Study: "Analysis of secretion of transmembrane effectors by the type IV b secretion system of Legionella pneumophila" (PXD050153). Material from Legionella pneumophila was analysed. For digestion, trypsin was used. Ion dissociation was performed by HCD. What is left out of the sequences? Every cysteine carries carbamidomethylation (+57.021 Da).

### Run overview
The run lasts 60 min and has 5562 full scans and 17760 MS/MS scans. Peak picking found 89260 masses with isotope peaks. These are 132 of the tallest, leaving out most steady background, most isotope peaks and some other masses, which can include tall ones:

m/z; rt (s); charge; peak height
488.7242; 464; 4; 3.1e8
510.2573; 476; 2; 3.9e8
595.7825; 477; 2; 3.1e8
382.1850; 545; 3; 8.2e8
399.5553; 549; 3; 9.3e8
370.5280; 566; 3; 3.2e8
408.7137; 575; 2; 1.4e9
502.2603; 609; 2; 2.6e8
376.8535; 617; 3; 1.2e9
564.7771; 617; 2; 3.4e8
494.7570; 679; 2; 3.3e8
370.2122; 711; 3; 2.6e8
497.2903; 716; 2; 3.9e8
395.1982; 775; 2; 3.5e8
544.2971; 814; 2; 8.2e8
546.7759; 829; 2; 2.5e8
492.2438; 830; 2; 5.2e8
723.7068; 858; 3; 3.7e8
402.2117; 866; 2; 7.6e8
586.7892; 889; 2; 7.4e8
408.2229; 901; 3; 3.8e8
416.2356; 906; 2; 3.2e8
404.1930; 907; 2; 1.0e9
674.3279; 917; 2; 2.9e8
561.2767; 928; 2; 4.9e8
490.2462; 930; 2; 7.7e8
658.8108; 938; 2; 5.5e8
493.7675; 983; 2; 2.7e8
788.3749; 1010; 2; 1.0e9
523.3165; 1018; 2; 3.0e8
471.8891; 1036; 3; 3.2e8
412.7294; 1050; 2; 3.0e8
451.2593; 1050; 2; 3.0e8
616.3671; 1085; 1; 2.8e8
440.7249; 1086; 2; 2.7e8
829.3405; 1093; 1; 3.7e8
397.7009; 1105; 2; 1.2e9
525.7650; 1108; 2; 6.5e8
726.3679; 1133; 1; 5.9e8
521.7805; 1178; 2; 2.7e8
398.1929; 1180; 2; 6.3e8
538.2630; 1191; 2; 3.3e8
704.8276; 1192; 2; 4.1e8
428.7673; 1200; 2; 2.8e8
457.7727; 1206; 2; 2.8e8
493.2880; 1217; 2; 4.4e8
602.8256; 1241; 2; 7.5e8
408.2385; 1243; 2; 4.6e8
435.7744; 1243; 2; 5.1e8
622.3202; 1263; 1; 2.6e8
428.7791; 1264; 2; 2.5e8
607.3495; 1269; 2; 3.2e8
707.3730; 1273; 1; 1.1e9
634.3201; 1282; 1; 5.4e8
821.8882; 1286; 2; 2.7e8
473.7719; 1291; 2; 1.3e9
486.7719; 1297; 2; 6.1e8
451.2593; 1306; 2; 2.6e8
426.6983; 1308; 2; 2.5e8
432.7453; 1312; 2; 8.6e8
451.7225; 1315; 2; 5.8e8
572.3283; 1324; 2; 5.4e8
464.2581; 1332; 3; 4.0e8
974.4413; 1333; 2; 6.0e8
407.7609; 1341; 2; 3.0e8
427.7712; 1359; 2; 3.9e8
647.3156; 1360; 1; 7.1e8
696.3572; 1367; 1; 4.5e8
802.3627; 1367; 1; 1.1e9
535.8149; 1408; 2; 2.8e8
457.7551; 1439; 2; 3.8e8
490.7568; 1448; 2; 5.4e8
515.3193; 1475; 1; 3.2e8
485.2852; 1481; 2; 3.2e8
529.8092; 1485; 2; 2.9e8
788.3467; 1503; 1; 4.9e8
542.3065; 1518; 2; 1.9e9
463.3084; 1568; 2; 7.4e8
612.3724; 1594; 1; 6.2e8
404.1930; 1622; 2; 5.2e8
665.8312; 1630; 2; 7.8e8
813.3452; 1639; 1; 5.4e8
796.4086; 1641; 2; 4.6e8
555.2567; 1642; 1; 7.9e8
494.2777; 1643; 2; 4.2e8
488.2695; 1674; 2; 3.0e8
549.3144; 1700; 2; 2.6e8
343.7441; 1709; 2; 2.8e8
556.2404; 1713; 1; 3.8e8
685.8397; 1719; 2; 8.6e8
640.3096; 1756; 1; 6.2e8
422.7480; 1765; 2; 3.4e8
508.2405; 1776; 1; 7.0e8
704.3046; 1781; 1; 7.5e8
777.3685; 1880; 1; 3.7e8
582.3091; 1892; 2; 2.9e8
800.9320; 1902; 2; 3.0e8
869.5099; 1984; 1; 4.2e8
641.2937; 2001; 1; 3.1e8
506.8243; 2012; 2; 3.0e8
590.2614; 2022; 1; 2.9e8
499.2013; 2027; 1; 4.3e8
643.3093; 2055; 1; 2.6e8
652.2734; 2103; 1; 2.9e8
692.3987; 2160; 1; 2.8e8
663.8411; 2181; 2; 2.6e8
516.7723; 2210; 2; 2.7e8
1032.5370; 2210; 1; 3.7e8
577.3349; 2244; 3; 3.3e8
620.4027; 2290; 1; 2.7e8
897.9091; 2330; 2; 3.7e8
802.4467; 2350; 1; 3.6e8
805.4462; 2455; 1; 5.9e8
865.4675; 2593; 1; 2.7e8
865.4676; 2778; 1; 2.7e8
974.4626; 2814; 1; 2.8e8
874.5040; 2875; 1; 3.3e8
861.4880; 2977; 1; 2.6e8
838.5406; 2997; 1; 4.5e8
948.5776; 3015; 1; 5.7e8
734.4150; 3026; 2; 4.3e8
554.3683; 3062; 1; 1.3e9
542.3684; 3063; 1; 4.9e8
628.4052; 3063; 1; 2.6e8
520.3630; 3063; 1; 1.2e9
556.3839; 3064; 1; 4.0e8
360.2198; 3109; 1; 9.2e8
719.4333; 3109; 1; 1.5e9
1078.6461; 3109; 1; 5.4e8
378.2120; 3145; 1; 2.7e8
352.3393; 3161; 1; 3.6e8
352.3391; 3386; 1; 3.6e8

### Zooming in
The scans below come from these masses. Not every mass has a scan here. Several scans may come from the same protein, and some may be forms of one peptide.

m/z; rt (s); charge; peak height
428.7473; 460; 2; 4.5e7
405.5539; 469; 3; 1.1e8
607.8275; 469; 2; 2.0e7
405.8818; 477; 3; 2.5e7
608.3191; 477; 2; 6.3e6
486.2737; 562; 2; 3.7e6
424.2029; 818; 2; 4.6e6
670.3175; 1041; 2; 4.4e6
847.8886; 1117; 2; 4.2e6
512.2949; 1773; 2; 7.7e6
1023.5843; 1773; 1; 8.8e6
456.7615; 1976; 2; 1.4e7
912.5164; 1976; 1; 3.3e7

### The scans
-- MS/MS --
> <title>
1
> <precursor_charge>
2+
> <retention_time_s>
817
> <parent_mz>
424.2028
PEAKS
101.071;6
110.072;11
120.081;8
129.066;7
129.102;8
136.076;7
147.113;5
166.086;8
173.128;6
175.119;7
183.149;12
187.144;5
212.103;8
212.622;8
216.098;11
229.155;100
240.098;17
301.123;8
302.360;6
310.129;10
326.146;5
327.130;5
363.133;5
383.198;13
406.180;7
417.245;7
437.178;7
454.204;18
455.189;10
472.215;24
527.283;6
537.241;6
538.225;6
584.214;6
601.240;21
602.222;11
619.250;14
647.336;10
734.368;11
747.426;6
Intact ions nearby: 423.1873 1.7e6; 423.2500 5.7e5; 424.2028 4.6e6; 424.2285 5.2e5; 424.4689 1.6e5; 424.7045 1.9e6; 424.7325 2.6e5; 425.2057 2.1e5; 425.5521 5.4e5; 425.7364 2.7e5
Explained peaks: 229.155 y2 | 472.215 b4 | 601.240 b5-H2O | 454.204 b4-H2O | 240.098 b2-NH3 | 619.250 b5 | 216.098 int QS | 602.222 b5-NH3 | 455.189 b4-NH3 | 527.283 y5-CH4SO | 101.071 a1 | 363.133 int SQM(ox) | 327.130 b3-NH3 | 326.146 b3-H2O
Match: QQSQM(ox)PL
P(correct): 60%
Other possibilities: other, probability 40%
From: Uncharacterized protein (JBJ86_15540, A0AAN5T2N2), if the peptide is right

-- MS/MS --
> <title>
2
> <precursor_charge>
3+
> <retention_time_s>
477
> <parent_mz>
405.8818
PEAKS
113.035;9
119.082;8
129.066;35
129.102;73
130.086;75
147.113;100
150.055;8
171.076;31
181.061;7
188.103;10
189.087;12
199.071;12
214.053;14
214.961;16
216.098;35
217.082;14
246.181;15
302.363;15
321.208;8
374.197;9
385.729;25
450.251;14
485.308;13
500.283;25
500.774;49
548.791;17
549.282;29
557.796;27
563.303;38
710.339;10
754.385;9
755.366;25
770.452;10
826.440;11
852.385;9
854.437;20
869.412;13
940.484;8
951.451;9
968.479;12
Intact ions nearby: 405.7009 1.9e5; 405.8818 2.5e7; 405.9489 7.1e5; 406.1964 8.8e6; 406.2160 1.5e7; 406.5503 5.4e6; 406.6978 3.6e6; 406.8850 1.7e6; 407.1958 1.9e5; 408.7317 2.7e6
Explained peaks: 147.113 y1 | 130.086 y1-NH3 | 129.102 y1-H2O | 500.774 y9^2 | 216.098 b2 | 549.282 y10-NH3^2 | 557.796 y10^2 | 385.729 y7^2 | 548.791 y10-H2O^2 | 246.181 y2 | 450.251 y8^2 | 485.308 y5 | 199.071 b2-NH3 | 770.452 y7 | 188.103 a2 | 321.208 y6^2
Match: TNTQ(deam)ERPAAVK
P(correct): 98%
Other possibilities: none close
From: Uncharacterized protein (JBJ86_15540, A0AAN5T2N2)

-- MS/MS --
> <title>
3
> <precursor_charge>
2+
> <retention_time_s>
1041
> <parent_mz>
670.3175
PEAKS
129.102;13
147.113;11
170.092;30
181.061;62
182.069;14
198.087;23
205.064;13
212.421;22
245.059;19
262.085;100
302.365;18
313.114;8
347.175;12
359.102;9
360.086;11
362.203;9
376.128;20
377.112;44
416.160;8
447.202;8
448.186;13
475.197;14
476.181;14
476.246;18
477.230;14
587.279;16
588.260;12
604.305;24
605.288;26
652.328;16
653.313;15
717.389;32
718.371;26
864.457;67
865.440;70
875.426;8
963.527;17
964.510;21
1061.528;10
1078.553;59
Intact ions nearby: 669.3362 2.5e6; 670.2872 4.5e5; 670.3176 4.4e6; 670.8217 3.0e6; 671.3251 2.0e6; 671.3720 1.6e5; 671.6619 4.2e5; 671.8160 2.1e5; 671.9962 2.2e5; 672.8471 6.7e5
Explained peaks: 262.085 b2 | 864.457 y7 | 1078.553 y9 | 377.112 b3 | 717.389 y6 | 604.305 y5 | 198.087 b2-CH4SO | 245.059 b2-NH3 | 476.246 y4 | 963.527 y8 | 587.279 y5-NH3 | 476.181 b4 | 129.102 y1-H2O | 448.186 a4 | 147.113 y1 | 360.086 b3-NH3 | 1061.528 y9-NH3 | 362.203 y3 | 359.102 b3-H2O | 313.114 b3-CH4SO
Match: NM(ox)N(deam)VFIQNSQK
P(correct): 75%
Other possibilities: NM(ox)NVFIQN(deam)SQK, probability 15%; NM(ox)NVFIQ(deam)NSQK, probability 5%
The peaks do not settle the modification site.
From: Uncharacterized protein (JBJ86_15540, A0AAN5T2N2)

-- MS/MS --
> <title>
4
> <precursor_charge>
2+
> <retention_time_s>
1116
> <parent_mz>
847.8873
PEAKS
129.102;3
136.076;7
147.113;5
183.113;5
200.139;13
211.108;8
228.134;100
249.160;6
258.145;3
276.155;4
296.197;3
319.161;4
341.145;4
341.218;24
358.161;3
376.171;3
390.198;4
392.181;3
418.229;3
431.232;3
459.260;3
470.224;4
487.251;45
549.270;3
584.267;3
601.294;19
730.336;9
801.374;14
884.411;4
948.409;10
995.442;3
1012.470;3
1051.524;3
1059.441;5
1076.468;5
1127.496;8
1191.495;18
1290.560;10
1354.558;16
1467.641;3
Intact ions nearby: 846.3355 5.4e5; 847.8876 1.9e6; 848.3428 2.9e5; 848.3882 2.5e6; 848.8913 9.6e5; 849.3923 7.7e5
Explained peaks: 228.134 b2 | 487.251 y4 | 341.218 b3 | 601.294 y5 | 1191.495 y10 | 1354.558 y11 | 801.374 y7 | 200.139 a2 | 1290.560 y11-CH4SO | 948.409 y8 | 730.336 y6 | 1127.496 y10-CH4SO | 211.108 b2-NH3 | 136.076 imm Y | 1076.468 y9 | 147.113 y1 | 1059.441 y9-NH3 | 390.198 y3 | 884.411 y8-CH4SO | 276.155 y2 | 341.145 int ENP | 470.224 y4-NH3 | 584.267 y5-NH3 | 258.145 y2-H2O | 129.102 y1-H2O | 1012.470 y9-CH4SO | 392.181 y7-H2O^2 | 1467.641 y12
Match: INIYDQM(ox)AENPNEK
P(correct): 99%
Other possibilities: none close
From: Uncharacterized protein (JBJ86_15540, A0AAN5T2N2)

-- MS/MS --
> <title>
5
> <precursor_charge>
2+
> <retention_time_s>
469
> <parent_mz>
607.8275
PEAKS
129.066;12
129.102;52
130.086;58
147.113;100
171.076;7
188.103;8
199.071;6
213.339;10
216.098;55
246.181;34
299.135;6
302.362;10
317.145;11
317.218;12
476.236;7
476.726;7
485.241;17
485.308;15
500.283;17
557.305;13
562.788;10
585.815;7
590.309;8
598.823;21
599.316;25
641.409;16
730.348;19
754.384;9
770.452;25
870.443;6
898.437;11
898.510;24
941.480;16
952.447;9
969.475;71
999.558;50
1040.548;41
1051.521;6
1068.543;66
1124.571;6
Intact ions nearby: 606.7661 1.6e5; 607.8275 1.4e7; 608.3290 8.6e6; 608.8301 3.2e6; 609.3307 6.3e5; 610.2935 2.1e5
Against scan 2, this peptide measures about 0.98 Da lighter. Recurring here: that scan's b2, y1, y2, y5 and y7. Moved by the same mass, divided by the ion's charge: scan 2's y9^2 to 500.283, y10^2 to 557.305.
Explained peaks: 147.113 y1 | 969.475 b9 | 1068.543 b10 | 130.086 y1-NH3 | 216.098 b2 | 129.102 y1-H2O | 999.558 y9 | 1040.548 a10 | 246.181 y2 | 770.452 y7 | 599.316 parent-NH3^2 | 898.510 y8 | 598.823 parent-H2O^2 | 730.348 b6 | 485.241 b9^2 | 500.283 y9^2 | 941.480 a9 | 641.409 y6 | 485.308 y5 | 557.305 y10^2 | 317.218 y3 | 898.437 b8 | 317.145 b3 | 952.447 b9-NH3 | 188.103 a2 | 476.726 b9-NH3^2 | 476.236 b9-H2O^2 | 1051.521 b10-NH3 | 870.443 a8 | 199.071 b2-NH3 | 299.135 b3-H2O
Match: TNTQERPAAVK
P(correct): 99%
Other possibilities: none close
From: Uncharacterized protein (JBJ86_15540, A0AAN5T2N2)

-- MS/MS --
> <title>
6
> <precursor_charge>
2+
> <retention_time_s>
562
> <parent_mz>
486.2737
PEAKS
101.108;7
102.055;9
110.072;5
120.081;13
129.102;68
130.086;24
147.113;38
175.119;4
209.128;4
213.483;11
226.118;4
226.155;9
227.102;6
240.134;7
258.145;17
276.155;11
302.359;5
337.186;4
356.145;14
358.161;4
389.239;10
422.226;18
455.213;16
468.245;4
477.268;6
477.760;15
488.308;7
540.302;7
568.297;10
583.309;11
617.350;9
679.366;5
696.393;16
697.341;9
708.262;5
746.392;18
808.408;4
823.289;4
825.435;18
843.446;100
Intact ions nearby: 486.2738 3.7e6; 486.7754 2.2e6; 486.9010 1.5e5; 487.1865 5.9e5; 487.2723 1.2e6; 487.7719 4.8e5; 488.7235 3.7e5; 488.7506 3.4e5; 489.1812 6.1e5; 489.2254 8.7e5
Explained peaks: 843.446 y7 | 129.102 y1-H2O | 147.113 y1 | 130.086 y1-NH3 | 422.226 y7^2 | 825.435 b7 | 746.392 y6 | 258.145 y2-H2O | 455.213 int PEEV | 696.393 b6 | 477.760 parent-NH3^2 | 356.145 int PEE | 276.155 y2 | 583.309 b5 | 389.239 y3 | 568.297 int PEEVL | 697.341 int PEEVLE | 617.350 y5 | 226.155 b2 | 102.055 imm E | 488.308 y4 | 101.108 a1 | 227.102 int PE | 477.268 parent-H2O^2 | 679.366 b6-NH3 | 209.128 b2-NH3 | 358.161 int EEV | 808.408 b7-NH3 | 337.186 b3-H2O
Match: KPEEVLEK
P(correct): 99%
Other possibilities: none close
From: Uncharacterized protein (JBJ86_15540, A0AAN5T2N2)

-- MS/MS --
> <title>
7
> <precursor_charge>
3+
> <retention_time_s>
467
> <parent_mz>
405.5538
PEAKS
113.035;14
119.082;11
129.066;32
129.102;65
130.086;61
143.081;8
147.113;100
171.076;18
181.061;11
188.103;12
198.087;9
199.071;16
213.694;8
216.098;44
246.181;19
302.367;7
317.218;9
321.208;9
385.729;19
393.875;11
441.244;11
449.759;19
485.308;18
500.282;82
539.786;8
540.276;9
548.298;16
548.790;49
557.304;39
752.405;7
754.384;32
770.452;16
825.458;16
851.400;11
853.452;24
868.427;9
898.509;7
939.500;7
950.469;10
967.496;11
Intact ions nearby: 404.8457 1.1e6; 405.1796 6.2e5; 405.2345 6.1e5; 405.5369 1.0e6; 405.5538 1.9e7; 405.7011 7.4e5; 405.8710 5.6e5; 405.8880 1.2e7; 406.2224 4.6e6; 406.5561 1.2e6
Same neutral mass as scan 5, in a different charge state and at about the same time. The peaks in common include scan 5's y1, y2, y3, y5, y7, y8, y9^2 and y10^2.
Explained peaks: 147.113 y1 | 500.282 y9^2 | 129.102 y1-H2O | 130.086 y1-NH3 | 548.790 y10-NH3^2 | 216.098 b2 | 557.304 y10^2 | 449.759 y8^2 | 246.181 y2 | 385.729 y7^2 | 485.308 y5 | 199.071 b2-NH3 | 770.452 y7 | 548.298 y10-H2O^2 | 188.103 a2 | 441.244 y8-NH3^2 | 321.208 y6^2 | 317.218 y3 | 198.087 b2-H2O | 143.081 int AA | 898.509 y8
Match: TNTQERPAAVK
P(correct): 99%
Other possibilities: none close
From: Uncharacterized protein (JBJ86_15540, A0AAN5T2N2)

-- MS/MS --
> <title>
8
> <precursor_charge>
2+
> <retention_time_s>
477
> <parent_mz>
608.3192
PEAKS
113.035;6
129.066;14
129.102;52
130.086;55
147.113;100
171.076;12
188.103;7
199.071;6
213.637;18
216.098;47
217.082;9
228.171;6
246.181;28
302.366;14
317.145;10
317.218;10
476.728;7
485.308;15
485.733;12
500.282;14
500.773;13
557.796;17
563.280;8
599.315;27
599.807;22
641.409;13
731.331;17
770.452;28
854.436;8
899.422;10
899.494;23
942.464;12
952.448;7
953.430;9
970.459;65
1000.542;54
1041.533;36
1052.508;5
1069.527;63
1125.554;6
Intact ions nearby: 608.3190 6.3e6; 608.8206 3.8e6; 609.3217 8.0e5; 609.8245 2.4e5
Same neutral mass as scan 2, in a different charge state and at about the same time. Recurring here: that scan's b2, y1, y2, y5, y7, y9^2 and y10^2.
Explained peaks: 147.113 y1 | 970.459 b9 | 1069.527 b10 | 130.086 y1-NH3 | 1000.542 y9 | 129.102 y1-H2O | 216.098 b2 | 1041.533 a10 | 246.181 y2 | 770.452 y7 | 599.315 parent-H2O^2 | 899.494 y8 | 599.807 parent-NH3^2 | 557.796 y10^2 | 731.331 b6 | 485.308 y5 | 641.409 y6 | 500.773 y9^2 | 942.464 a9 | 485.733 b9^2 | 899.422 b8 | 317.218 y3 | 317.145 b3 | 953.430 b9-NH3 | 952.448 b9-H2O | 476.728 b9-H2O^2 | 188.103 a2 | 199.071 b2-NH3 | 228.171 y2-H2O | 1052.508 b10-NH3
Match: TNTQ(deam)ERPAAVK
P(correct): 99%
Other possibilities: none close
From: Uncharacterized protein (JBJ86_15540, A0AAN5T2N2)

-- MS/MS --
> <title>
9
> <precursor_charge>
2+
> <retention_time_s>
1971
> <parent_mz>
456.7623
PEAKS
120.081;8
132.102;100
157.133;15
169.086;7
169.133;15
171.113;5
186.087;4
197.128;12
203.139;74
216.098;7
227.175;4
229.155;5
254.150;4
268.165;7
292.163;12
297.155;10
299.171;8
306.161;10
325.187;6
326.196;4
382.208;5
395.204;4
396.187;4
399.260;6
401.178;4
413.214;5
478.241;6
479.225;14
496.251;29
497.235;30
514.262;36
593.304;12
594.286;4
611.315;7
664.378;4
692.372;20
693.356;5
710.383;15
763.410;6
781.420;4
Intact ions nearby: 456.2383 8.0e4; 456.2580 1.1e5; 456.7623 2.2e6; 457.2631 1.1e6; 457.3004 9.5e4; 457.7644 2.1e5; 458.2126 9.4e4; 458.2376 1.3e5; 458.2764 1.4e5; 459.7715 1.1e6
Explained peaks: 132.102 y1 | 203.139 y2 | 514.262 b5 | 497.235 b5-NH3 | 496.251 b5-H2O | 692.372 b7-H2O | 710.383 b7 | 169.133 int PV-CO | 197.128 int PV | 593.304 b6-H2O | 299.171 b3 | 611.315 b6 | 216.098 int NT | 268.165 int PVA | 399.260 y4 | 763.410 b8-H2O | 693.356 b7-NH3 | 413.214 b4 | 171.113 int GI | 781.420 b8 | 395.204 b4-H2O | 396.187 b4-NH3 | 594.286 b6-NH3 | 186.087 b2
Match: QGINTPVAL
P(correct): 99%
Other possibilities: none close
From: Uncharacterized protein (JBJ86_15540, A0AAN5T2N2)

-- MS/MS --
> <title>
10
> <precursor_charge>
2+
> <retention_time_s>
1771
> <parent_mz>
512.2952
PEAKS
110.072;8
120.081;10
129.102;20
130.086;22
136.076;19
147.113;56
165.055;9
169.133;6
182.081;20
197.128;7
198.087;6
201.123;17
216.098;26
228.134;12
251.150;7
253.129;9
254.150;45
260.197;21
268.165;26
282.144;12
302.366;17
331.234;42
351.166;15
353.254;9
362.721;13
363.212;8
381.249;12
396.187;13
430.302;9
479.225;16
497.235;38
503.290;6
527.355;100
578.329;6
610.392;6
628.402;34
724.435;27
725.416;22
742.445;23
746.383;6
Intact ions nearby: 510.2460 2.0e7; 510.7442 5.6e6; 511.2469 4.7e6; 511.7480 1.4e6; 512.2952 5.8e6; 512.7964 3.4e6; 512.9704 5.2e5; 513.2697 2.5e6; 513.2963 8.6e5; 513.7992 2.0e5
Explained peaks: 527.355 y5 | 147.113 y1 | 254.150 a3 | 331.234 y3 | 497.235 b5 | 628.402 y6 | 724.435 y7-H2O | 216.098 int NT | 268.165 int PVA | 742.445 y7 | 130.086 y1-NH3 | 725.416 y7-NH3 | 260.197 y2 | 129.102 y1-H2O | 479.225 b5-H2O | 362.721 y7-H2O^2 | 396.187 b4 | 282.144 b3 | 381.249 int PVAL | 228.134 int IN | 430.302 y4 | 363.212 y7-NH3^2 | 197.128 int PV | 746.383 b8-H2O | 198.087 int NT-H2O | 169.133 int PV-CO | 610.392 y6-H2O | 503.290 parent-H2O^2
Match: (pyro)-QGINTPVALK
P(correct): 99%
Other possibilities: none close
From: Uncharacterized protein (JBJ86_15540, A0AAN5T2N2)

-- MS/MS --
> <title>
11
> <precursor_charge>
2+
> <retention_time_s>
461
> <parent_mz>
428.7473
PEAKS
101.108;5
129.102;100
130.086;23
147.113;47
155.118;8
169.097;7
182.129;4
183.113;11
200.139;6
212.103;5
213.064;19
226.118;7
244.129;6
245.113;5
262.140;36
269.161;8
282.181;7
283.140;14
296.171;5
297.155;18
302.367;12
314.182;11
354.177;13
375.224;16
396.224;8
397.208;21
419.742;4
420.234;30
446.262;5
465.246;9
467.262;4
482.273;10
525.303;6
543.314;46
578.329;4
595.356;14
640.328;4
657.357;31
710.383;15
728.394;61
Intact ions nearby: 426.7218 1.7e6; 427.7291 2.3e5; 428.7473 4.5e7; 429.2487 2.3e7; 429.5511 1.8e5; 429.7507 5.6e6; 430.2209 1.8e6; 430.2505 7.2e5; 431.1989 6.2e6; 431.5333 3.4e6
Explained peaks: 129.102 y1-H2O | 728.394 y7 | 147.113 y1 | 543.314 y5 | 262.140 y2 | 657.357 y6 | 420.234 parent-NH3^2 | 130.086 y1-NH3 | 397.208 int PAID | 297.155 b3-NH3 | 375.224 y3 | 710.383 b7 | 595.356 b6 | 283.140 int ANP | 354.177 int ANPA | 183.113 b2-NH3 | 314.182 b3 | 482.273 b5 | 465.246 b5-NH3 | 396.224 int NPAI | 282.181 int PAI | 169.097 int PA | 244.129 y2-H2O | 200.139 b2 | 525.303 y5-H2O | 212.103 int NP | 101.108 a1 | 296.171 b3-H2O | 245.113 y2-NH3 | 446.262 y4 | 578.329 b6-NH3 | 419.742 parent-H2O^2 | 640.328 y6-NH3 | 182.129 b2-H2O
Match: KANPAIDK
P(correct): 99%
Other possibilities: none close
From: Uncharacterized protein (JBJ86_15540, A0AAN5T2N2)

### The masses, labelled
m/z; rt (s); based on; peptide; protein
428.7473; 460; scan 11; KANPAIDK; Uncharacterized protein (A0AAN5T2N2)
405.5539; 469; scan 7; TNTQERPAAVK; Uncharacterized protein (A0AAN5T2N2)
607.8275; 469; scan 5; TNTQERPAAVK; Uncharacterized protein (A0AAN5T2N2)
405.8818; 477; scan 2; TNTQ(deam)ERPAAVK; Uncharacterized protein (A0AAN5T2N2)
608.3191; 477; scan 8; TNTQ(deam)ERPAAVK; Uncharacterized protein (A0AAN5T2N2)
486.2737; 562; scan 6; KPEEVLEK; Uncharacterized protein (A0AAN5T2N2)
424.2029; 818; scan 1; QQSQM(ox)PL (uncertain); Uncharacterized protein (A0AAN5T2N2), if the peptide is right
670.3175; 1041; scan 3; NM(ox)N(deam)VFIQNSQK (site uncertain); Uncharacterized protein (A0AAN5T2N2)
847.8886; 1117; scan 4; INIYDQM(ox)AENPNEK; Uncharacterized protein (A0AAN5T2N2)
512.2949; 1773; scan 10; (pyro)-QGINTPVALK; Uncharacterized protein (A0AAN5T2N2)
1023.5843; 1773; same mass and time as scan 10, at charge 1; (pyro)-QGINTPVALK; Uncharacterized protein (A0AAN5T2N2)
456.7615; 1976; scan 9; QGINTPVAL; Uncharacterized protein (A0AAN5T2N2)
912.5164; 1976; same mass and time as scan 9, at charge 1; QGINTPVAL; Uncharacterized protein (A0AAN5T2N2)

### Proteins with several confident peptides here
- Scans 2, 3, 4, 5, 6, 7, 8, 9, 10 and 11: 7 peptides of Uncharacterized protein (JBJ86_15540, A0AAN5T2N2). These scans cover residues 56-74, 91-112, 163-173 and 190-199 of its 220 residues. Scan 1 may belong here too.